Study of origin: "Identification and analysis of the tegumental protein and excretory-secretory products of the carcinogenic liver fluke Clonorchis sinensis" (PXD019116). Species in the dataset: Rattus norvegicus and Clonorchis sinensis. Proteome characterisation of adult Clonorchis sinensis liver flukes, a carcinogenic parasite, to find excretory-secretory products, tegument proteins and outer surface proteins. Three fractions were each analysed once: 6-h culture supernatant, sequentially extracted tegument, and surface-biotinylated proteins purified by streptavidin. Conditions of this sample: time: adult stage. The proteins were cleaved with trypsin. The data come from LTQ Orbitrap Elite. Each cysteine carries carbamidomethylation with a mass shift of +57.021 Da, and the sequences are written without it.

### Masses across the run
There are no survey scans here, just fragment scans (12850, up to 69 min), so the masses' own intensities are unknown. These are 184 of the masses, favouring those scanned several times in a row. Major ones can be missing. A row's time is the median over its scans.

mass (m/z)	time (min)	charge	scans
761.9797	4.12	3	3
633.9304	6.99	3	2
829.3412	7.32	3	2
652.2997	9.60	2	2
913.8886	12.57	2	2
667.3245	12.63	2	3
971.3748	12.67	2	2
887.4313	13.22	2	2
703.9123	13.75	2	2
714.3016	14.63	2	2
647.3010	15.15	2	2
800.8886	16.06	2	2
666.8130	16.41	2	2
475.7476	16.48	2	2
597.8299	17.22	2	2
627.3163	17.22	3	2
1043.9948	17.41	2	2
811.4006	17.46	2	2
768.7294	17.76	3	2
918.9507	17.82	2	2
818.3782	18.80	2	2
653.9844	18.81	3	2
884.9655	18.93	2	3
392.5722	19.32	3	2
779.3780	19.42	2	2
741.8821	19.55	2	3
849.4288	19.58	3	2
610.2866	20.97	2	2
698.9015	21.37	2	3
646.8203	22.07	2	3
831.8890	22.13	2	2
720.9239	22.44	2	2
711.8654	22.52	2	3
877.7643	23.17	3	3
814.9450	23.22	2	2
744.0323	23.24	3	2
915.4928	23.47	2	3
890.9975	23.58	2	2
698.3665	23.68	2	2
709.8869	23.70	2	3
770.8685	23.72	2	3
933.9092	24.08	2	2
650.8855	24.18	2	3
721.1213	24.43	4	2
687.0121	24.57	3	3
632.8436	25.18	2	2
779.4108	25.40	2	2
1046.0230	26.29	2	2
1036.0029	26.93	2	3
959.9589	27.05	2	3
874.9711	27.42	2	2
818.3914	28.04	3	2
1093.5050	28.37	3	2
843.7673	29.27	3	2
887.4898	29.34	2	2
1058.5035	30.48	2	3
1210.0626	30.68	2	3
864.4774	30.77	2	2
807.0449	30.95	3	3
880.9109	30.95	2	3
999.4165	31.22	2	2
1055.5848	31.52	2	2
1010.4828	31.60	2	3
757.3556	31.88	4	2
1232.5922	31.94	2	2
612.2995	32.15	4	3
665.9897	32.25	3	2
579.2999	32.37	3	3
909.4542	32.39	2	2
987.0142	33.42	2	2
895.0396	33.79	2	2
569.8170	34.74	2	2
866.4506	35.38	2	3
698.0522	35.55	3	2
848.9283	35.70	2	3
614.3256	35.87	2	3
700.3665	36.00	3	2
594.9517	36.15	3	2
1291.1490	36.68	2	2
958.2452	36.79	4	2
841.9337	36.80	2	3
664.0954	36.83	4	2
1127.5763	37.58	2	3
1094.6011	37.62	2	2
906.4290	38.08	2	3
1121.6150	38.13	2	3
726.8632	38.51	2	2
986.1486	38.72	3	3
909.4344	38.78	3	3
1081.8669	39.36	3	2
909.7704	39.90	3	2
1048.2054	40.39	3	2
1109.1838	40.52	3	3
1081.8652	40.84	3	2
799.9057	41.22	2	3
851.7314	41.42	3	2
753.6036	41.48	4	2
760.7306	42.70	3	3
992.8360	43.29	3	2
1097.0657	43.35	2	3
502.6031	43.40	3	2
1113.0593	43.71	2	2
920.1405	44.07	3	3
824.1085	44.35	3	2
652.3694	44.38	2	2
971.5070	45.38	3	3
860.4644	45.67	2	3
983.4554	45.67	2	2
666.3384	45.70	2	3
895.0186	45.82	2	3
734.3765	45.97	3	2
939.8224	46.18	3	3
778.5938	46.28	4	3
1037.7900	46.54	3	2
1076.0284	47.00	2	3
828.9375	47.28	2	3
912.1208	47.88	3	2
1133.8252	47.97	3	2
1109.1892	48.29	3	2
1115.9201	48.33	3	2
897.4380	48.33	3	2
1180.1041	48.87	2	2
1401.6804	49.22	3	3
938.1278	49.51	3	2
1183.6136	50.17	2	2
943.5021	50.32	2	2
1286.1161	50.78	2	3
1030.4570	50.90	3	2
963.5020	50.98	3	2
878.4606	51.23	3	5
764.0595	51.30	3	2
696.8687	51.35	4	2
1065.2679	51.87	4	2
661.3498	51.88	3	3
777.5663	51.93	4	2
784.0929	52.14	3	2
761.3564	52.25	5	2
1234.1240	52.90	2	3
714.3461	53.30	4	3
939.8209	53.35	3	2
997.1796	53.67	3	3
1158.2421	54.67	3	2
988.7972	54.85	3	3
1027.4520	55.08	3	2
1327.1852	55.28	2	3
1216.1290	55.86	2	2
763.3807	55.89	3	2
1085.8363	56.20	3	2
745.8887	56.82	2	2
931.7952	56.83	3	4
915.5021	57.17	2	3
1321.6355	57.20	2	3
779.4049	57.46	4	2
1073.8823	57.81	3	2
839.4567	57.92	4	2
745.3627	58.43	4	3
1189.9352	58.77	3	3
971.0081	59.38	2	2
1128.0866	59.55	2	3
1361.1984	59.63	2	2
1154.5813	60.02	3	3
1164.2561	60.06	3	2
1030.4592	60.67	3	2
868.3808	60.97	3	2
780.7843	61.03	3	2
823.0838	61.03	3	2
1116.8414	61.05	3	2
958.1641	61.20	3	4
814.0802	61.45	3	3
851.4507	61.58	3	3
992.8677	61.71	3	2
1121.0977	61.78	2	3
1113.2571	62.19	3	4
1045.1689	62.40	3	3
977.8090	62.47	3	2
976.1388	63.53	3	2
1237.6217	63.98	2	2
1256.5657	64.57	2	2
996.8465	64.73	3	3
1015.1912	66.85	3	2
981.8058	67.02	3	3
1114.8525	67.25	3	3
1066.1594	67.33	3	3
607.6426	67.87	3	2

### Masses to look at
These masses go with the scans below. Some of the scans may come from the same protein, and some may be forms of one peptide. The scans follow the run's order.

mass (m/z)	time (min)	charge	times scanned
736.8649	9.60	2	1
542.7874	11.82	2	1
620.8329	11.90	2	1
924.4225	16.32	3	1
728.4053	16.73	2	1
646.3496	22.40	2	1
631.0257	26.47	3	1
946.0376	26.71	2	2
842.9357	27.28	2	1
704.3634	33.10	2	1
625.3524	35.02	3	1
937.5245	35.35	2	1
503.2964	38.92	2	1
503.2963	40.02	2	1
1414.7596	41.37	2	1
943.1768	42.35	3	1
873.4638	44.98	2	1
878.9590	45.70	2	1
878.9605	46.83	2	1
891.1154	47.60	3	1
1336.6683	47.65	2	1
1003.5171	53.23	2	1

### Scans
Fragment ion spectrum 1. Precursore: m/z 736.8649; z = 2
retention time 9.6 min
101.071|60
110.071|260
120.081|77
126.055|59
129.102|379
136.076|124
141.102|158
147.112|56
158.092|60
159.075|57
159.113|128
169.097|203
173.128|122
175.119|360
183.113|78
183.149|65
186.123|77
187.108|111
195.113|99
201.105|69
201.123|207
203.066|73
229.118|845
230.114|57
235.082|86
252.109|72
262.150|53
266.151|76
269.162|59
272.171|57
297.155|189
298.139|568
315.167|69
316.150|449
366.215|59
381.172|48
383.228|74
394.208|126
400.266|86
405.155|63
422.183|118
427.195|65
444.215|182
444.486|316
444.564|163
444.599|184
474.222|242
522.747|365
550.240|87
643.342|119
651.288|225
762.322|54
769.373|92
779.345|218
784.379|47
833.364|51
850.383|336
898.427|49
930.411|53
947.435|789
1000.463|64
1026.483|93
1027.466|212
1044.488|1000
Assignments: 101.071 (imm Q); 141.102 (int(PA-28)); 158.092 (y1-17); 169.097 (int(PA)); 175.119 (y1); 195.113 (int(PP)); 201.123 (a2); 203.066 (int(DS)); 229.118 (b2); 230.114 (int(QT)); 262.150 (y2); 266.151 (int(PPA)); 297.155 (int(PAQ)); 298.139 (b3-18); 316.150 (b3); 381.172 (y6-18^2); 394.208 (int(PPAQ)); 405.155 (y3-17); 422.183 (y3); 474.222 (y8^2); 522.747 (y9^2); 550.240 (y4); 651.288 (y5); 762.322 (y6-17); 779.345 (y6); 833.364 (y7-17); 850.383 (y7); 930.411 (y8-17); 947.435 (y8); 1026.483 (y9-18); 1027.466 (y9-17); 1044.488 (y9)
Proposed peptide: LDSLPPAQTQCSR
Certainty: 99%
Next best: none found
Source protein: Pyruvate dehydrogenase E1 component subunit alpha (CSKR_110806, A0A8T1M1J3)

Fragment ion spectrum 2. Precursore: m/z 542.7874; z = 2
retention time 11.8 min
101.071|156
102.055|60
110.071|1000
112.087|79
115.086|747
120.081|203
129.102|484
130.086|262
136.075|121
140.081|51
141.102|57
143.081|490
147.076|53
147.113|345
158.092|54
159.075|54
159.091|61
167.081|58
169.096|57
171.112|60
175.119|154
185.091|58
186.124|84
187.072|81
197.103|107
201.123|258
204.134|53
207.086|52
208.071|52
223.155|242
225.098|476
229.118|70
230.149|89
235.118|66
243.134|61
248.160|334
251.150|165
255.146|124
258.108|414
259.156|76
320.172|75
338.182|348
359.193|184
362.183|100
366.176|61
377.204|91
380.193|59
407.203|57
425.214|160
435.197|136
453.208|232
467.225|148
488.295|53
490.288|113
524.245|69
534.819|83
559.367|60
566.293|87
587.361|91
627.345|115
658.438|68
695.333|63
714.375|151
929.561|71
Assignments: 102.055 (imm E); 110.071 (imm H); 115.086 (a2); 129.102 (y1-18); 130.086 (y1-17); 143.081 (b2); 147.113 (y1); 159.075 (int(AD-28)); 187.072 (int(AD)); 197.103 (int(SH-28)); 201.123 (int(LS)); 207.086 (int(SH-18)); 223.155 (int(HI-28)); 225.098 (int(SH)); 229.118 (int(DL)); 230.149 (y2-18); 243.134 (int(IE)); 248.160 (y2); 251.150 (int(HI)); 258.108 (b3); 320.172 (int(LSH-18)); 338.182 (int(LSH)); 359.193 (y3-18); 362.183 (int(HIE-18)); 377.204 (y3); 380.193 (int(HIE)); 453.208 (int(DLSH)); 467.225 (int(SHIE)); 490.288 (y4); 627.345 (y5); 714.375 (y6)
Proposed peptide: AADLSHIETK
Certainty: 99%
Next best: none found
Source protein: Malate dehydrogenase (CSKR_103326, A0A8T1MUI6)

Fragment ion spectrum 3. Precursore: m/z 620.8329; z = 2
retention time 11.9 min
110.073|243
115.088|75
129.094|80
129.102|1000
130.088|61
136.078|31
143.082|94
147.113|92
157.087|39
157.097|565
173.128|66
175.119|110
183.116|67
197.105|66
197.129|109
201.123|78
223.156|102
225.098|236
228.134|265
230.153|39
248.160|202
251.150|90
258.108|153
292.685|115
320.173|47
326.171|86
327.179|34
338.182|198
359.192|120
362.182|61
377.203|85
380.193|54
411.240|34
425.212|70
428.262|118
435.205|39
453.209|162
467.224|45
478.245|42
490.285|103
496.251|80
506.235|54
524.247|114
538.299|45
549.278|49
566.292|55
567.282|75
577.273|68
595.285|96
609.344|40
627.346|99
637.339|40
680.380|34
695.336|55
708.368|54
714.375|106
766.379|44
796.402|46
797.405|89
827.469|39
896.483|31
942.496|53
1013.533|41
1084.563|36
Against scan 2, this peptide measures about 156.09 Da heavier. Shared peaks include scan 2's y1, y2, y3, y4, y5 and y6.
Assignments: 110.073 (imm H); 115.088 (int(AA-28)); 129.102 (a2); 130.088 (y1-17); 143.082 (int(AA)); 147.113 (y1); 157.097 (b2); 173.128 (int(LS-28)); 197.105 (int(SH-28)); 201.123 (int(LS)); 223.156 (int(HI-28)); 225.098 (int(SH)); 228.134 (b3); 230.153 (y2-18); 248.160 (y2); 251.150 (int(HI)); 258.108 (int(AAD)); 320.173 (int(LSH-18)); 338.182 (int(LSH)); 359.192 (y3-18); 362.182 (int(HIE-18)); 377.203 (y3); 380.193 (int(HIE)); 453.209 (int(DLSH)); 467.224 (int(SHIE)); 490.285 (y4); 627.346 (y5); 714.375 (y6); 827.469 (y7); 942.496 (y8); 1013.533 (y9); 1084.563 (y10)
Proposed peptide: GVAADLSHIETK
Certainty: 99%
Next best: none found
Source protein: Malate dehydrogenase (CSKR_103326, A0A8T1MUI6)

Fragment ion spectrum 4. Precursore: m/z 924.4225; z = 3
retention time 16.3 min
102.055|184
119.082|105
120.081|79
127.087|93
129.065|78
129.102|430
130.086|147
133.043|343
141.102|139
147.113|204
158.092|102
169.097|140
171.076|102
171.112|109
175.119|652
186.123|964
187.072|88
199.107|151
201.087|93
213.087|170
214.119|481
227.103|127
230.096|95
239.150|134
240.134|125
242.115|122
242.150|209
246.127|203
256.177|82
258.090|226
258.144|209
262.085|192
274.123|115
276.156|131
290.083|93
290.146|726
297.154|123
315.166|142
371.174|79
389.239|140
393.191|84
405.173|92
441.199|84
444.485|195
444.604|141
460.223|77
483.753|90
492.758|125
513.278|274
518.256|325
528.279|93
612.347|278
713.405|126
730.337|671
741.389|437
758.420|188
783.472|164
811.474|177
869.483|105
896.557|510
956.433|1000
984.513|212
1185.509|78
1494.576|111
Assignments: 102.055 (imm E); 120.081 (b2-17^2); 133.043 (imm C(cam)); 158.092 (y1-17); 175.119 (y1); 187.072 (int(DA)); 199.107 (int(PE-28)); 201.087 (int(AE)); 213.087 (int(DP)); 227.103 (int(PE)); 239.150 (b2-17); 240.134 (int(EK-18)); 246.127 (int(CL-28)); 256.177 (b2); 258.144 (int(EK)); 262.085 (int(EC-28)); 274.123 (int(CL)); 290.083 (int(EC)); 290.146 (y2); 315.166 (int(KDA)); 405.173 (y3); 441.199 (int(PDLD)); 483.753 (b8-18^2); 492.758 (b8^2); 513.278 (b4); 518.256 (y4); 528.279 (b9^2); 612.347 (b5); 730.337 (y6); 741.389 (b6); 869.483 (b7); 956.433 (y8); 984.513 (b8); 1185.509 (y10)
Proposed peptide: VRQEVEKDAEECLNDPEPDLDDR
Certainty: 99%
Next best: none found
Source protein: Pyruvate dehydrogenase E1 component subunit alpha (CSKR_110806, A0A8T1M1J3)

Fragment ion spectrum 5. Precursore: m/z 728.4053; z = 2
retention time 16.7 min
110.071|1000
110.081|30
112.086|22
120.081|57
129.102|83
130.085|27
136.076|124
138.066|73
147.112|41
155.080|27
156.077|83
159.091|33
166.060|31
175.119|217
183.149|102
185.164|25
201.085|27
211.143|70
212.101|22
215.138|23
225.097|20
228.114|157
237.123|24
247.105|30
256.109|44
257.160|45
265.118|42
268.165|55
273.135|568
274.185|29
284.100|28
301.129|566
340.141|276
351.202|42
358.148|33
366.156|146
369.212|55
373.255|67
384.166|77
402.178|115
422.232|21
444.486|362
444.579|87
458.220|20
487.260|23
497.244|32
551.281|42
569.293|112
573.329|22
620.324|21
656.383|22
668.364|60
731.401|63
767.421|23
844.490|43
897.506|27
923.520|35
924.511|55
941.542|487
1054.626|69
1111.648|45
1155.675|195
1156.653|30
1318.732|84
Assignments: 110.071 (imm H); 112.086 (imm R-17); 136.076 (imm Y); 175.119 (y1); 183.149 (int(IP-28)); 201.085 (int(AE)); 211.143 (int(IP)); 215.138 (int(TI)); 237.123 (int(YT-28)); 257.160 (y2-17); 265.118 (int(YT)); 268.165 (int(PLG)); 273.135 (a2); 274.185 (y2); 301.129 (b2); 369.212 (int(PLGT)); 373.255 (y3); 384.166 (b3-18); 402.178 (b3); 569.293 (int(PLGTAE)); 573.329 (y5); 731.401 (y7); 844.490 (y8); 923.520 (y9-18); 924.511 (y9-17); 941.542 (y9); 1054.626 (y10); 1155.675 (y11); 1318.732 (y12)
Proposed peptide: HYTIPLGTAEVVR
Certainty: 99%
Next best: none found
Source protein: 2-oxoisovalerate dehydrogenase subunit beta, mitochondrial (CSKR_110909, A0A8T1MJW5)

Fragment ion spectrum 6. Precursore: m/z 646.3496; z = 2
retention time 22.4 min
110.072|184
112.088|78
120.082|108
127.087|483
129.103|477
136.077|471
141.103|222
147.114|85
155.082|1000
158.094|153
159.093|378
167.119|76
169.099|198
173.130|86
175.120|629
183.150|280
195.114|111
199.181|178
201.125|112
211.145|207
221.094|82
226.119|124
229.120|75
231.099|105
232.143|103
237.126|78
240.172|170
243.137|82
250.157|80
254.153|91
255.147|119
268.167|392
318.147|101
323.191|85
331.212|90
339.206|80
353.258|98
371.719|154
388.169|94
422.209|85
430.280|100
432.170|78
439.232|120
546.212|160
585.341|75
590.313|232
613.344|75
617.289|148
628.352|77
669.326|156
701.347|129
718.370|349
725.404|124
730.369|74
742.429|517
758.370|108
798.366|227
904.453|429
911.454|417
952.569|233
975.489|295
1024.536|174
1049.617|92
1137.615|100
Assignments: 112.088 (imm R-17); 127.087 (a2); 136.077 (imm Y); 155.082 (b2); 158.094 (y1-17); 175.120 (y1); 240.172 (a3); 250.157 (b3-18); 268.167 (b3); 422.209 (y3-17); 439.232 (y3); 669.326 (y5); 798.366 (y6); 911.454 (y7); 1024.536 (y8); 1137.615 (y9)
Proposed peptide: GPLLLETETYR
Certainty: 99%
Next best: none found
Source protein: Pyruvate dehydrogenase E1 component subunit alpha (CSKR_110806, A0A8T1M1J3)
Probable co-eluting peptide: YGPAWQCVVGR [z=2] - 221.094 (b2); 232.143 (y2); 318.147 (b3); 331.212 (y3); 430.280 (y4); 590.313 (y5); 718.370 (y6); 904.453 (y7); 975.489 (y8)

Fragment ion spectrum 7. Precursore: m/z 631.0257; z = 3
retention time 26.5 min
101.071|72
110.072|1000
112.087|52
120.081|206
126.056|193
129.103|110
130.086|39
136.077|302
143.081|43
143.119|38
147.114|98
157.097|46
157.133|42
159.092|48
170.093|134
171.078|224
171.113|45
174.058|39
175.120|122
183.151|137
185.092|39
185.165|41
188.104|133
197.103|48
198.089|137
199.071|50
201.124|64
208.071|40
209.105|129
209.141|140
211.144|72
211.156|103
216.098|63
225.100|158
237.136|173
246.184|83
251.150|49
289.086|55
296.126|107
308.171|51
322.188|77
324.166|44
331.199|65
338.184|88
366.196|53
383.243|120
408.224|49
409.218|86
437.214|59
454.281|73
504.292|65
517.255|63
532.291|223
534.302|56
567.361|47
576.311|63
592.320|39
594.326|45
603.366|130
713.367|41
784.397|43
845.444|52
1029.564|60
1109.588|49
Assignments: 101.071 (a1); 110.072 (imm H); 129.103 (y1-18); 130.086 (y1-17); 136.077 (imm Y); 147.114 (y1); 157.097 (int(SP-28)); 183.151 (int(PL-28)); 185.092 (int(SP)); 188.104 (a2); 197.103 (int(SH-28)); 198.089 (b2-18); 199.071 (b2-17); 209.105 (int(AH)); 209.141 (int(HV-28)); 211.144 (int(PL)); 216.098 (b2); 225.100 (int(SH)); 237.136 (int(HV)); 246.184 (y2); 251.150 (int(HL)); 296.126 (b3-17); 308.171 (int(AHV)); 322.188 (int(HLA)); 324.166 (int(VSH)); 338.184 (int(SHL)); 366.196 (b7-18^2); 383.243 (y3); 408.224 (b4-18); 409.218 (int(SHLA)); 437.214 (int(DIAH)); 454.281 (y4); 534.302 (int(PLVSH)); 567.361 (y5); 594.326 (b6-18); 845.444 (y7); 1029.564 (y9)
Proposed peptide: QSPLVSHLALYDIAHVK
Certainty: 99%
Next best: none found
Source protein: Malate dehydrogenase (CSKR_103326, A0A8T1MUI6)

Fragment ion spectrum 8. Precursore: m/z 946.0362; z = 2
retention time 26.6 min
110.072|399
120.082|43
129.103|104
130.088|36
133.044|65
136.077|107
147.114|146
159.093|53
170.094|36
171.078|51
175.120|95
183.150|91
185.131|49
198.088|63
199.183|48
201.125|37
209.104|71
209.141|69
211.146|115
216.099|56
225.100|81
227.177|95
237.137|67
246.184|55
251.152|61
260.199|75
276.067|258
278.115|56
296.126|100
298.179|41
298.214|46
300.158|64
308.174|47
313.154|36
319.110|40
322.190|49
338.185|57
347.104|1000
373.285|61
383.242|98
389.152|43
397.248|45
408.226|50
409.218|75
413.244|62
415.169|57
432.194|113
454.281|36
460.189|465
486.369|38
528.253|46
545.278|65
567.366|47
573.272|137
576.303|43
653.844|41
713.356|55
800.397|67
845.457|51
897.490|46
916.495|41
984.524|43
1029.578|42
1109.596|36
The same neutral mass as scan 7, in a different charge state and at about the same time. Recurring here: that scan's b2, y1, y2, y3, y4, y5, y7 and y9.
Assignments: 110.072 (imm H); 129.103 (y1-18); 130.088 (y1-17); 136.077 (imm Y); 147.114 (y1); 198.088 (b2-18); 216.099 (b2); 246.184 (y2); 296.126 (b3-17); 298.179 (int(SPL)); 298.214 (int(LAL)); 300.158 (int(DIA)); 308.174 (int(AHV)); 313.154 (b3); 322.190 (int(HLA)); 338.185 (int(SHL)); 383.242 (y3); 397.248 (int(SPLV)); 408.226 (b4-18); 454.281 (y4); 567.366 (y5); 653.844 (b12-18^2); 845.457 (y7); 916.495 (b9-17); 1029.578 (y9)
Proposed peptide: QSPLVSHLALYDIAHVK
Certainty: 99%
Next best: none found
Source protein: Malate dehydrogenase (CSKR_103326, A0A8T1MUI6)

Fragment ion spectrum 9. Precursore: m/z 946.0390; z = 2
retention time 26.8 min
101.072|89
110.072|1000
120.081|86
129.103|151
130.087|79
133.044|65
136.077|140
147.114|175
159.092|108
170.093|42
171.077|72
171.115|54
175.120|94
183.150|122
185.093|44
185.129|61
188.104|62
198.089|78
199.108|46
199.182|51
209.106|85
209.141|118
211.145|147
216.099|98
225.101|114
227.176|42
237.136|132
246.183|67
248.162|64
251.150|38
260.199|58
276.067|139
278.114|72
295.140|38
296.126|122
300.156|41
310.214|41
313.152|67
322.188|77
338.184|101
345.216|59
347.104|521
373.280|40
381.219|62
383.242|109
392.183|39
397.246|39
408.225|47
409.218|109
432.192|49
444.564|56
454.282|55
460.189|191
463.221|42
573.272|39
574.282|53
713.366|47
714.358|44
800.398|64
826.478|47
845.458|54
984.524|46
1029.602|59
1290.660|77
Same precursor as scan 8 and at about the same time. Recurring here: scan 8's b2, b3, y1, y2, y3, y4 and y7.
Assignments: 101.072 (a1); 110.072 (imm H); 129.103 (y1-18); 130.087 (y1-17); 136.077 (imm Y); 147.114 (y1); 188.104 (a2); 198.089 (b2-18); 216.099 (b2); 246.183 (y2); 295.140 (b3-18); 296.126 (b3-17); 300.156 (int(DIA)); 310.214 (int(PLV)); 313.152 (b3); 322.188 (int(HLA)); 338.184 (int(SHL)); 383.242 (y3); 392.183 (int(LYD)); 397.246 (int(SPLV)); 408.225 (b4-18); 454.282 (y4); 463.221 (int(ALYD)); 845.458 (y7)
Proposed peptide: QSPLVSHLALYDIAHVK
Certainty: 90%
Next best: none found
Source protein: Malate dehydrogenase (CSKR_103326, A0A8T1MUI6)

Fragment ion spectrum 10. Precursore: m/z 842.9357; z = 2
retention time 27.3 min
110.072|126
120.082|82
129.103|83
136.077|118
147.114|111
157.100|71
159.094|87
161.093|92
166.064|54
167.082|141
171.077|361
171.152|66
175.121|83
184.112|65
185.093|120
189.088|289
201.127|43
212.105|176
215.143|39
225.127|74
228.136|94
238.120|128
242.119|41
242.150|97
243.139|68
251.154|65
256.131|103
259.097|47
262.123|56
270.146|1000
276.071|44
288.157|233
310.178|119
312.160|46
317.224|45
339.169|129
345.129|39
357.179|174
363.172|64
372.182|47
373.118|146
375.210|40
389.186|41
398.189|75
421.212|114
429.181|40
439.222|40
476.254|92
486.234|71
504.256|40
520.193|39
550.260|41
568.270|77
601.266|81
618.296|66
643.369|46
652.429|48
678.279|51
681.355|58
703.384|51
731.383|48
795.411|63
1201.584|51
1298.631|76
Assignments: 120.082 (imm F); 129.103 (y1-18); 136.077 (imm Y); 147.114 (y1); 157.100 (int(PS-28)); 161.093 (a2); 167.082 (int(PS-18)); 171.077 (b2-18); 185.093 (int(PS)); 189.088 (b2); 228.136 (int(NL)); 238.120 (int(PSA-18)); 256.131 (int(PSA)); 262.123 (int(FN)); 270.146 (b3-18); 288.157 (b3); 310.178 (y2); 339.169 (int(NLE-18)); 357.179 (int(NLE)); 363.172 (int(TFN)); 372.182 (int(LEE)); 421.212 (y3-18); 439.222 (y3); 476.254 (int(TFNL)); 550.260 (y4-18); 568.270 (y4); 618.296 (int(PSATFN)); 681.355 (y5); 1201.584 (y10); 1298.631 (y11)
Proposed peptide: STVVPSATFNLEEYK
Certainty: 99%
Next best: none found
Source protein: Pyruvate dehydrogenase E1 component subunit alpha (CSKR_110806, A0A8T1M1J3)

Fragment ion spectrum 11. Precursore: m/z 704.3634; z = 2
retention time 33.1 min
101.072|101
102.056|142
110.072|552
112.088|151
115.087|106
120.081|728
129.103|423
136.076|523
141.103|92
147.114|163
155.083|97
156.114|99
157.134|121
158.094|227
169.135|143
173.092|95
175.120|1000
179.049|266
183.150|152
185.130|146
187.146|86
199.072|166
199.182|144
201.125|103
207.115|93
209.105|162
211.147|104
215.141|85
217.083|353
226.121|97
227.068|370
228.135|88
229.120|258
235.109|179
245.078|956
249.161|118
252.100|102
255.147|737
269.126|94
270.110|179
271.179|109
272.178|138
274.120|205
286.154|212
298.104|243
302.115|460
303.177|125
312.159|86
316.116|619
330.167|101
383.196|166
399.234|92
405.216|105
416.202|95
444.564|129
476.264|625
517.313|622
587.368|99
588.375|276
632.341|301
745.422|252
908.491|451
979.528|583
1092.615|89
Assignments: 101.072 (imm Q); 102.056 (a1); 112.088 (imm R-17); 136.076 (imm Y); 157.134 (int(AL-28)); 158.094 (y1-17); 175.120 (y1); 185.130 (int(AL)); 187.146 (int(TL-28)); 201.125 (int(LD-28)); 207.115 (int(AY-28)); 215.141 (int(TL)); 217.083 (a2); 227.068 (b2-18); 229.120 (int(LD)); 235.109 (int(AY)); 245.078 (b2); 286.154 (y2-17); 298.104 (b3-18); 303.177 (y2); 312.159 (int(LDT-18)); 316.116 (b3); 330.167 (int(LDT)); 399.234 (y3-17); 517.313 (y4); 632.341 (y5); 745.422 (y6); 908.491 (y7); 979.528 (y8); 1092.615 (y9)
Proposed peptide: EDALAYLDTLQR
Certainty: 99%
Next best: none found
Source protein: Pyruvate dehydrogenase E1 component subunit alpha (CSKR_110806, A0A8T1M1J3)

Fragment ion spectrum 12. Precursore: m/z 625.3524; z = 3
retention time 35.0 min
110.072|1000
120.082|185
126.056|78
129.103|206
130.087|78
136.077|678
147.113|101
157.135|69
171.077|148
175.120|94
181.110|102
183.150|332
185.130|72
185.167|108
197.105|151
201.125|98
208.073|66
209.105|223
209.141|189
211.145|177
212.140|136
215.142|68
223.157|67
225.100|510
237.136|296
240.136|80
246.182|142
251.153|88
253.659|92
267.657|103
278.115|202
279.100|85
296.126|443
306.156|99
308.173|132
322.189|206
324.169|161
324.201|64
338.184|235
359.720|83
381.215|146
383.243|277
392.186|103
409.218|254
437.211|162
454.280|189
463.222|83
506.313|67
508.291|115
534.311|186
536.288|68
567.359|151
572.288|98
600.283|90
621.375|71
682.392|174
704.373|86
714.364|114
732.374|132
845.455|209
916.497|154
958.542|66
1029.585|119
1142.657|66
Compared with scan 7, this peptide measures about 17.02 Da lighter. The peaks in common include scan 7's y1, y2, y3, y4 and y5.
Assignments: 110.072 (imm H); 129.103 (y1-18); 130.087 (y1-17); 136.077 (imm Y); 147.113 (y1); 157.135 (int(LA-28)); 171.077 (a2); 181.110 (int(AH-28)); 183.150 (int(PL-28)); 185.130 (int(LA)); 197.105 (int(SH-28)); 209.105 (int(AH)); 209.141 (int(HV-28)); 211.145 (int(PL)); 223.157 (int(HL-28)); 225.100 (int(SH)); 237.136 (int(HV)); 246.182 (y2); 251.153 (int(HL)); 278.115 (b3-18); 279.100 (b3-17); 296.126 (b3); 306.156 (int(VSH-18)); 308.173 (int(AHV)); 322.189 (int(HLA)); 324.169 (int(VSH)); 338.184 (int(SHL)); 381.215 (a4); 383.243 (y3); 392.186 (b4-17); 409.218 (b4); 454.280 (y4); 463.222 (int(ALYD)); 534.311 (int(PLVSH)); 567.359 (y5); 682.392 (y6); 704.373 (a7); 714.364 (b7-18); 732.374 (b7); 845.455 (b8); 916.497 (b9); 958.542 (y8); 1029.585 (b10); 1142.657 (y10)
Proposed peptide: (-17.03)-QSPLVSHLALYDIAHVK
Certainty: 99%
Next best: none found
Source protein: Malate dehydrogenase (CSKR_103326, A0A8T1MUI6)

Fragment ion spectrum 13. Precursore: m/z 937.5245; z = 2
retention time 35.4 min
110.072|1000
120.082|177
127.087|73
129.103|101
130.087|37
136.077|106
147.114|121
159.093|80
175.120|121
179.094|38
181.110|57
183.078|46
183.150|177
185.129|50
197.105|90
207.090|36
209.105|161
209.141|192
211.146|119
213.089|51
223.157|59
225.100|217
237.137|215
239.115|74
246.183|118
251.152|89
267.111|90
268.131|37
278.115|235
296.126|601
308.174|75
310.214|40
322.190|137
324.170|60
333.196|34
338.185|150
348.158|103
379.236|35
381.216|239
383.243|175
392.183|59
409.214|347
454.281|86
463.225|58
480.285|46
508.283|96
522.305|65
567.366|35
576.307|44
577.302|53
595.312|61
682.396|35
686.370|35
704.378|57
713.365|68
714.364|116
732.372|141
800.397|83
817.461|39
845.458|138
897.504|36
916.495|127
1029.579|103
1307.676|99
The same neutral mass as scan 12, in a different charge state and at about the same time. Recurring here: that scan's b9, b10, y1, y2, y3, y4, y5 and y6.
Assignments: 110.072 (imm H); 129.103 (y1-18); 130.087 (y1-17); 136.077 (imm Y); 147.114 (y1); 181.110 (int(AH-28)); 183.150 (int(PL-28)); 185.129 (int(LA)); 197.105 (int(SH-28)); 207.090 (int(SH-18)); 209.105 (int(AH)); 209.141 (int(HV-28)); 211.146 (int(PL)); 223.157 (int(HL-28)); 225.100 (int(SH)); 237.137 (int(HV)); 246.183 (y2); 251.152 (int(HL)); 268.131 (a3); 278.115 (b3-18); 296.126 (b3); 308.174 (int(AHV)); 310.214 (int(PLV)); 322.190 (int(HLA)); 324.170 (int(VSH)); 338.185 (int(SHL)); 381.216 (a4); 383.243 (y3); 392.183 (b4-17); 409.214 (b4); 454.281 (y4); 463.225 (int(ALYD)); 480.285 (a5); 508.283 (b5); 567.366 (y5); 577.302 (b6-18); 595.312 (b6); 682.396 (y6); 704.378 (a7); 714.364 (b7-18); 732.372 (b7); 817.461 (a8); 845.458 (b8); 916.495 (b9); 1029.579 (b10); 1307.676 (b12)
Proposed peptide: (-17.03)-QSPLVSHLALYDIAHVK
Certainty: 99%
Next best: none found
Source protein: Malate dehydrogenase (CSKR_103326, A0A8T1MUI6)

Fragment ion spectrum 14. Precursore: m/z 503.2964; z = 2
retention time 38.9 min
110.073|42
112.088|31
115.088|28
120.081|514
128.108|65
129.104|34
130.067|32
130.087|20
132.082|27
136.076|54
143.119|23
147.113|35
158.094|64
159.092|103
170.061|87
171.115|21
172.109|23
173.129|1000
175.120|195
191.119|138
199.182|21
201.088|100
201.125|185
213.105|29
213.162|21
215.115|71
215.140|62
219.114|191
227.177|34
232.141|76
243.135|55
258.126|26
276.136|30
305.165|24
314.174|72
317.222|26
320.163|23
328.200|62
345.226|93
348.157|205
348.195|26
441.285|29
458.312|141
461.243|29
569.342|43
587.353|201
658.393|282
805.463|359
Assignments: 112.088 (imm R-17); 120.081 (imm F); 143.119 (int(LG-28)); 158.094 (y1-17); 171.115 (int(LG)); 173.129 (a2); 175.120 (y1); 191.119 (int(FA-28)); 199.182 (int(LL-28)); 201.088 (int(AE)); 201.125 (b2); 215.115 (y2-17); 215.140 (int(EL-28)); 219.114 (int(FA)); 227.177 (int(LL)); 232.141 (y2); 243.135 (int(EL)); 314.174 (int(AEL)); 328.200 (y3-17); 345.226 (y3); 348.157 (int(FAE)); 348.195 (b3); 441.285 (y4-17); 458.312 (y4); 461.243 (int(IFAE)); 569.342 (y5-18); 587.353 (y5); 658.393 (y6); 805.463 (y7)
Proposed peptide: SIFAELLGR
Certainty: 99%
Next best: none found
Source protein: Pyruvate dehydrogenase E1 component subunit alpha (CSKR_110806, A0A8T1M1J3)

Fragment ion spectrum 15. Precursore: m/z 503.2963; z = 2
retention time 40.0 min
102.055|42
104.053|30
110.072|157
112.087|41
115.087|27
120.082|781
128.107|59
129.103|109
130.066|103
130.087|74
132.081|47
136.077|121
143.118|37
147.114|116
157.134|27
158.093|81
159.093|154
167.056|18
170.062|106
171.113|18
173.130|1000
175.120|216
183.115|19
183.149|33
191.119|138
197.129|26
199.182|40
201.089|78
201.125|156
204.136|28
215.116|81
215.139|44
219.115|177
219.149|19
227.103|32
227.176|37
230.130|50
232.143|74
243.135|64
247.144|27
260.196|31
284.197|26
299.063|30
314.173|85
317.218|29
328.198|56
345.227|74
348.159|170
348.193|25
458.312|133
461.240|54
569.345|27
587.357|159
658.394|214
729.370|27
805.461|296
The same precursor as scan 14. Shared peaks include that scan's b3, y1, y2, y3, y4, y5, y6 and y7.
Assignments: 102.055 (imm E); 112.087 (imm R-17); 120.082 (imm F); 143.118 (int(LG-28)); 158.093 (y1-17); 171.113 (int(LG)); 173.130 (a2); 175.120 (y1); 183.115 (b2-18); 191.119 (int(FA-28)); 199.182 (int(LL-28)); 201.089 (int(AE)); 201.125 (b2); 215.116 (y2-17); 215.139 (int(EL-28)); 219.115 (int(FA)); 227.176 (int(LL)); 232.143 (y2); 243.135 (int(EL)); 284.197 (int(LLG)); 314.173 (int(AEL)); 328.198 (y3-17); 345.227 (y3); 348.159 (int(FAE)); 348.193 (b3); 458.312 (y4); 461.240 (int(IFAE)); 569.345 (y5-18); 587.357 (y5); 658.394 (y6); 805.461 (y7)
Proposed peptide: SIFAELLGR
Certainty: 99%
Next best: none found
Source protein: Pyruvate dehydrogenase E1 component subunit alpha (CSKR_110806, A0A8T1M1J3)

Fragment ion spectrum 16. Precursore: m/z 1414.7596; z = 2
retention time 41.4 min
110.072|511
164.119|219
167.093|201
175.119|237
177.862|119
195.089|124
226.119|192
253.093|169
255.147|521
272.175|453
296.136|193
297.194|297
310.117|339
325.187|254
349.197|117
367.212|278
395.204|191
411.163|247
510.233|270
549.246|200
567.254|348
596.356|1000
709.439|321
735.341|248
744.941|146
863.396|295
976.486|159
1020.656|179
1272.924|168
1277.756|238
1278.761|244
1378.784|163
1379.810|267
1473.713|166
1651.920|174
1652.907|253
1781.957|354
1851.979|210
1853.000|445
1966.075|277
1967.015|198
Assignments: 110.072 (imm H); 167.093 (int(GH-28)); 175.119 (y1); 195.089 (int(GH)); 226.119 (int(GPA)); 253.093 (int(HD)); 255.147 (y2-17); 272.175 (y2); 296.136 (int(TGH)); 310.117 (int(GHD)); 325.187 (int(PAGV)); 367.212 (a4); 395.204 (b4); 411.163 (int(TGHD)); 510.233 (b5); 549.246 (b6-18); 567.254 (b6); 596.356 (y6); 709.439 (y7); 735.341 (b8); 863.396 (b9); 976.486 (b10); 1020.656 (y10); 1277.756 (y13); 1278.761 (y13 13C); 1378.784 (y14); 1651.920 (y16); 1851.979 (y18)
Proposed peptide: VTGHDGPAQLAECLTGAEVVIIPAGVPR at M+1
Certainty: 99%
Next best: none found
Source protein: Malate dehydrogenase (CSKR_103326, A0A8T1MUI6)

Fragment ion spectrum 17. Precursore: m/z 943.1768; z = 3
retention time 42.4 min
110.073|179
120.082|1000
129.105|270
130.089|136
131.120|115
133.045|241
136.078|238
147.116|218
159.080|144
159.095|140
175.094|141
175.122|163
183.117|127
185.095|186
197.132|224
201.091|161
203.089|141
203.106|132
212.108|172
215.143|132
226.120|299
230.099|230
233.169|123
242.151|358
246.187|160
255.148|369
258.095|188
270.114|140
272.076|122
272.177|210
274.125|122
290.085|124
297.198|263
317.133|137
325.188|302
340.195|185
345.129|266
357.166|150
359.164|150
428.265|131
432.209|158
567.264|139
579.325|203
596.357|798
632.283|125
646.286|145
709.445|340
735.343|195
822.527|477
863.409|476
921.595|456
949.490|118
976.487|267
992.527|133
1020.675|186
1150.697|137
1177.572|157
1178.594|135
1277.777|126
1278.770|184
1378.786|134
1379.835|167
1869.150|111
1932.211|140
Assignments: 110.073 (imm H); 133.045 (imm C(cam)); 175.122 (y1); 183.117 (b2-18); 226.120 (int(GPA)); 255.148 (y2-17); 272.177 (y2); 325.188 (int(PAGV)); 359.164 (b8-18^2); 428.265 (y4); 432.209 (b9^2); 567.264 (b6); 579.325 (y6-17); 596.357 (y6); 646.286 (b7-18); 709.445 (y7); 735.343 (b8); 822.527 (y8); 863.409 (b9); 921.595 (y9); 976.487 (b10); 1020.675 (y10); 1277.777 (y13); 1278.770 (y13 13C); 1378.786 (y14)
Proposed peptide: VTGHDGPAQLAECLTGAEVVIIPAGVPR
Certainty: 90%
Next best: none found
Source protein: Malate dehydrogenase (CSKR_103326, A0A8T1MUI6)

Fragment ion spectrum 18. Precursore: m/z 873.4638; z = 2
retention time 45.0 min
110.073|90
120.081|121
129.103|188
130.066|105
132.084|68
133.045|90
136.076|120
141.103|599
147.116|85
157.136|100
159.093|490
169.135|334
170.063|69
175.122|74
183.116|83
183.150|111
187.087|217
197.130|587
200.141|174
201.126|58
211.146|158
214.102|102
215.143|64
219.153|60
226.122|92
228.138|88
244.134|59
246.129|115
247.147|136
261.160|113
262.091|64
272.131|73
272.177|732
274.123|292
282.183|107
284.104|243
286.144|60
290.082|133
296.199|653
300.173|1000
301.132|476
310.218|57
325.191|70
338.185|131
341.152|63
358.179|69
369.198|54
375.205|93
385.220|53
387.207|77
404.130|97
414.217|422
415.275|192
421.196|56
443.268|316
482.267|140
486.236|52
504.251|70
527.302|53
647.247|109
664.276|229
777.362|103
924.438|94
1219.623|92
Assignments: 120.081 (imm F); 129.103 (y1-18); 133.045 (imm C(cam)); 147.116 (y1); 159.093 (imm W); 244.134 (y2-17); 261.160 (y2); 272.177 (a2); 296.199 (int(PVV)); 300.173 (b2); 325.191 (int(NLP)); 358.179 (y3-17); 375.205 (y3); 404.130 (int(CEN)); 414.217 (b3); 421.196 (int(FIC)); 443.268 (int(PVVF)); 486.236 (y4-18); 504.251 (y4); 527.302 (b4); 647.247 (y5-17); 664.276 (y5); 777.362 (y6); 924.438 (y7); 1219.623 (y10)
Proposed peptide: LWNLPVVFICENNK
Certainty: 99%
Next best: none found
Source protein: Pyruvate dehydrogenase E1 component subunit alpha (CSKR_110806, A0A8T1M1J3)

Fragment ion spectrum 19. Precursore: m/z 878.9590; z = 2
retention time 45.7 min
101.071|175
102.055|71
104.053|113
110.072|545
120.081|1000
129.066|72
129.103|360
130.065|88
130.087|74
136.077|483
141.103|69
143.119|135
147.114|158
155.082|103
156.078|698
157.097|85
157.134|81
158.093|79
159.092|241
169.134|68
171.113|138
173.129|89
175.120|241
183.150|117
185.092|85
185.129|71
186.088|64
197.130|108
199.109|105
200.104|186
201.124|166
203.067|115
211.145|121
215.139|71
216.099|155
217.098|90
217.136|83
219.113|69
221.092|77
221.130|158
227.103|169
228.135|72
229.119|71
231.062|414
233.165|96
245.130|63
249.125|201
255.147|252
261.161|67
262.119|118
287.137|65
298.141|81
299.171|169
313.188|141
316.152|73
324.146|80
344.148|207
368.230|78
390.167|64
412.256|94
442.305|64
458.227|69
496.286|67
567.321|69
Assignments: 101.071 (imm Q); 110.072 (imm H); 120.081 (imm F); 156.078 (y1); 203.067 (a2); 231.062 (b2); 255.147 (y2); 287.137 (int(TNA)); 299.171 (int(VAQ)); 313.188 (int(AQL)); 316.152 (a3); 344.148 (b3); 368.230 (y3); 412.256 (int(IVAQ)); 496.286 (y4); 567.321 (y5)
Proposed peptide: DDLFNTNASIVAQLVH
Certainty: 70%
Next best: none found
Source protein: Malate dehydrogenase (CSKR_103326, A0A8T1MUI6), if the peptide is right

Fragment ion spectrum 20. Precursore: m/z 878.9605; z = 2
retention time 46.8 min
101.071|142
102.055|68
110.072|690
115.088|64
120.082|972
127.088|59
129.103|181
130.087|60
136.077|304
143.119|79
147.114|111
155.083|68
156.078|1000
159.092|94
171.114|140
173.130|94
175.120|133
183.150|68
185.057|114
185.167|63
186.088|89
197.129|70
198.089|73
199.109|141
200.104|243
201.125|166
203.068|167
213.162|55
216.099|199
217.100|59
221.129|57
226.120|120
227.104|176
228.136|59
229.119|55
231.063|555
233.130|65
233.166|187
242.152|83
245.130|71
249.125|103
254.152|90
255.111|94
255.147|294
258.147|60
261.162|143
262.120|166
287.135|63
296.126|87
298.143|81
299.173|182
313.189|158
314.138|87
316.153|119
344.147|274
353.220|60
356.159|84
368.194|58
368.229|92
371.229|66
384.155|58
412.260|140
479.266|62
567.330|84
Assignments: 101.071 (imm Q); 110.072 (imm H); 120.082 (imm F); 143.119 (int(VA-28)); 156.078 (y1); 171.114 (int(VA)); 173.130 (int(SI-28)); 185.167 (int(IV-28)); 186.088 (int(NA)); 198.089 (int(NT-18)); 200.104 (int(AQ)); 201.125 (int(SI)); 203.068 (a2); 213.162 (int(IV)); 216.099 (int(NT)); 229.119 (int(DL)); 231.063 (b2); 233.166 (int(LF-28)); 242.152 (int(QL)); 255.147 (y2); 261.162 (int(LF)); 262.120 (int(FN)); 287.135 (int(TNA)); 299.173 (int(VAQ)); 313.189 (int(AQL)); 316.153 (a3); 344.147 (b3); 368.229 (y3); 371.229 (int(ASIV)); 412.260 (int(IVAQ)); 479.266 (y4-17); 567.330 (y5)
Proposed peptide: DDLFNTNASIVAQLVH
Certainty: 60%
Next best: none found
Source protein: Malate dehydrogenase (CSKR_103326, A0A8T1MUI6), if the peptide is right

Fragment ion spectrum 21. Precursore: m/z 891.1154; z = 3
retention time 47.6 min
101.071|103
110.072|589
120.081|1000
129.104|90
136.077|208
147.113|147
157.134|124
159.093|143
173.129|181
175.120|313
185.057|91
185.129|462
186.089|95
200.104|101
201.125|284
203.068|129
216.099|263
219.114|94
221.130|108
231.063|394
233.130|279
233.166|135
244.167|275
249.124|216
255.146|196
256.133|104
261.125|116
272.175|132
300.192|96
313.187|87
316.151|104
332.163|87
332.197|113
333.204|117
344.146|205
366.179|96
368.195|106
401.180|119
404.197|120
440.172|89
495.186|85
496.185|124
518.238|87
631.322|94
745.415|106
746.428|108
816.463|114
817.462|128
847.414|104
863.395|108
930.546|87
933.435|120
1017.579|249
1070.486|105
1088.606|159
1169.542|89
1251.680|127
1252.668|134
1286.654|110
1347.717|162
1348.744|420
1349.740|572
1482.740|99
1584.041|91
Assignments: 101.071 (imm Q); 110.072 (imm H); 120.081 (imm F); 129.104 (y1-18); 147.113 (y1); 203.068 (a2); 231.063 (b2); 244.167 (y2); 300.192 (int(SIV)); 313.187 (int(AQL)); 316.151 (a3); 344.146 (b3); 401.180 (int(NTNA)); 404.197 (y3); 440.172 (int(HACA)); 518.238 (y4); 631.322 (y5); 933.435 (y8); 1070.486 (y9); 1169.542 (y10)
Proposed peptide: DDLFNTNASIVAQLVHACALNCPK
Certainty: 90%
Next best: none found
Source protein: Malate dehydrogenase (CSKR_103326, A0A8T1MUI6)

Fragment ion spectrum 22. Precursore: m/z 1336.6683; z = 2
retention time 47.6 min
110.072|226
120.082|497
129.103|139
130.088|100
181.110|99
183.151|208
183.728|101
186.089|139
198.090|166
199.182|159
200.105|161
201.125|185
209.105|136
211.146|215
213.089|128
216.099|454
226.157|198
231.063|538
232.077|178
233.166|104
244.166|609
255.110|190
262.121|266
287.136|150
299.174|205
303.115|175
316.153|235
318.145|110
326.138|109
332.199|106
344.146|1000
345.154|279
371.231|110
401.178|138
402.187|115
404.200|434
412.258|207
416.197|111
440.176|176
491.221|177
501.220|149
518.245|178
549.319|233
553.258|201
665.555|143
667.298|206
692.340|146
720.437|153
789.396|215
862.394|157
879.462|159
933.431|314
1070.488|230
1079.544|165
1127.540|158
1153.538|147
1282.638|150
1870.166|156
Assignments: 110.072 (imm H); 120.082 (imm F); 129.103 (y1-18); 130.088 (y1-17); 181.110 (int(HA-28)); 186.089 (int(NA)); 198.090 (int(NT-18)); 200.105 (int(AQ)); 201.125 (int(SI)); 209.105 (int(HA)); 216.099 (int(NT)); 226.157 (y2-18); 231.063 (b2); 232.077 (int(AC)); 244.166 (y2); 262.121 (int(FN)); 287.136 (int(TNA)); 299.174 (int(VAQ)); 303.115 (int(ACA)); 316.153 (a3); 326.138 (b3-18); 344.146 (b3); 371.231 (int(ASIV)); 401.178 (int(NTNA)); 404.200 (y3); 412.258 (int(IVAQ)); 416.197 (int(ACAL)); 491.221 (b4); 501.220 (y4-17); 518.245 (y4); 862.394 (y7); 933.431 (y8); 1070.488 (y9); 1282.638 (y11)
Proposed peptide: DDLFNTNASIVAQLVHACALNCPK at M+1
Certainty: 75%
Next best: DDLFNTN(+0.98)ASIVAQLVHACALNCPK (confidence 5%)
Either deamidation, or the instrument picked a heavier isotope.
Source protein: Malate dehydrogenase (CSKR_103326, A0A8T1MUI6), if the peptide is right

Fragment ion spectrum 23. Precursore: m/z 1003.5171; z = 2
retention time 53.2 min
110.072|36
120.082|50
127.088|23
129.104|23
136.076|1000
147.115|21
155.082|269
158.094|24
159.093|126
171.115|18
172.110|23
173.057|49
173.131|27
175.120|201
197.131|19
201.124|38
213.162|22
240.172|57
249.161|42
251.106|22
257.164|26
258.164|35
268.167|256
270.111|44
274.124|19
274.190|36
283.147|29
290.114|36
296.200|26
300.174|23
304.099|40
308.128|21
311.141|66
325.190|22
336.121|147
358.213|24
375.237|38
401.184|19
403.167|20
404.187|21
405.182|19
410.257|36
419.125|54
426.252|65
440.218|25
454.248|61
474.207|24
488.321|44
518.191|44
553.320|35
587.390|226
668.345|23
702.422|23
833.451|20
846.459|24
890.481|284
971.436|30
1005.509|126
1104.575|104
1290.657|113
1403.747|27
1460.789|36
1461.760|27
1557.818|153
Assignments: 127.088 (int(PG-28)); 136.076 (imm Y); 155.082 (int(PG)); 158.094 (y1-17); 159.093 (imm W); 171.115 (int(GL)); 173.057 (b2); 173.131 (int(TV-28)); 175.120 (y1); 201.124 (int(TV)); 213.162 (int(VL)); 257.164 (y2-17); 268.167 (int(IPG)); 274.190 (y2); 300.174 (int(LW)); 304.099 (int(DGM)); 308.128 (a3); 336.121 (b3); 358.213 (y3-17); 375.237 (y3); 401.184 (int(WVD)); 403.167 (int(VDGM)); 419.125 (int(DGMD)); 454.248 (int(PGLW)); 488.321 (y4); 553.320 (int(PGLWV)); 587.390 (y5); 668.345 (int(PGLWVD)); 702.422 (y6); 890.481 (y8); 1005.509 (y9); 1104.575 (y10); 1290.657 (y11); 1403.747 (y12); 1557.818 (y14)
Proposed peptide: GDYIPGLWVDGMDVLTVR
Certainty: 99%
Next best: none found
Source protein: Pyruvate dehydrogenase E1 component subunit alpha (CSKR_110806, A0A8T1M1J3)

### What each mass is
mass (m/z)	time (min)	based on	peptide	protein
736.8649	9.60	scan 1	LDSLPPAQTQCSR	Pyruvate dehydrogenase E1 component subunit alpha (A0A8T1M1J3)
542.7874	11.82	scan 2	AADLSHIETK	Malate dehydrogenase (A0A8T1MUI6)
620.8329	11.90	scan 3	GVAADLSHIETK	Malate dehydrogenase (A0A8T1MUI6)
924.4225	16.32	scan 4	VRQEVEKDAEECLNDPEPDLDDR	Pyruvate dehydrogenase E1 component subunit alpha (A0A8T1M1J3)
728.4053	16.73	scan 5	HYTIPLGTAEVVR	2-oxoisovalerate dehydrogenase subunit beta, mitochondrial (A0A8T1MJW5)
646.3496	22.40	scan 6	GPLLLETETYR	Pyruvate dehydrogenase E1 component subunit alpha (A0A8T1M1J3)
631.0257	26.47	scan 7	QSPLVSHLALYDIAHVK	Malate dehydrogenase (A0A8T1MUI6)
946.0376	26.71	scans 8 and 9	QSPLVSHLALYDIAHVK	Malate dehydrogenase (A0A8T1MUI6)
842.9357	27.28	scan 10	STVVPSATFNLEEYK	Pyruvate dehydrogenase E1 component subunit alpha (A0A8T1M1J3)
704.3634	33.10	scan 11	EDALAYLDTLQR	Pyruvate dehydrogenase E1 component subunit alpha (A0A8T1M1J3)
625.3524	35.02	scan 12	(-17.03)-QSPLVSHLALYDIAHVK	Malate dehydrogenase (A0A8T1MUI6)
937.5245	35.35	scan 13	(-17.03)-QSPLVSHLALYDIAHVK	Malate dehydrogenase (A0A8T1MUI6)
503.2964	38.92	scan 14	SIFAELLGR	Pyruvate dehydrogenase E1 component subunit alpha (A0A8T1M1J3)
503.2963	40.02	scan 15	SIFAELLGR	Pyruvate dehydrogenase E1 component subunit alpha (A0A8T1M1J3)
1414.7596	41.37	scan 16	VTGHDGPAQLAECLTGAEVVIIPAGVPR at M+1	Malate dehydrogenase (A0A8T1MUI6)
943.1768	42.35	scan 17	VTGHDGPAQLAECLTGAEVVIIPAGVPR	Malate dehydrogenase (A0A8T1MUI6)
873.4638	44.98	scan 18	LWNLPVVFICENNK	Pyruvate dehydrogenase E1 component subunit alpha (A0A8T1M1J3)
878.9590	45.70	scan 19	DDLFNTNASIVAQLVH (uncertain)	Malate dehydrogenase (A0A8T1MUI6), if the peptide is right
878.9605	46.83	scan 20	DDLFNTNASIVAQLVH (uncertain)	Malate dehydrogenase (A0A8T1MUI6), if the peptide is right
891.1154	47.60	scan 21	DDLFNTNASIVAQLVHACALNCPK	Malate dehydrogenase (A0A8T1MUI6)
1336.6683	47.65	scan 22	DDLFNTNASIVAQLVHACALNCPK at M+1 (uncertain)	Malate dehydrogenase (A0A8T1MUI6), if the peptide is right
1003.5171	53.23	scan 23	GDYIPGLWVDGMDVLTVR	Pyruvate dehydrogenase E1 component subunit alpha (A0A8T1M1J3)

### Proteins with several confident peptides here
- Scans 1, 4, 6, 10, 11, 14, 15, 18 and 23: 8 peptides of Pyruvate dehydrogenase E1 component subunit alpha (CSKR_110806, A0A8T1M1J3). These scans cover residues 32-46, 50-74, 137-145, 217-230, 250-267, 282-292 and 346-368 of its 394 residues.
- Scans 2, 3, 7, 8, 9, 12, 13, 16, 17 and 21: 5 peptides of Malate dehydrogenase (CSKR_103326, A0A8T1MUI6). These scans cover residues 47-75, 78-105 and 112-135 of its 341 residues. Scans 19, 20 and 22 may belong here too.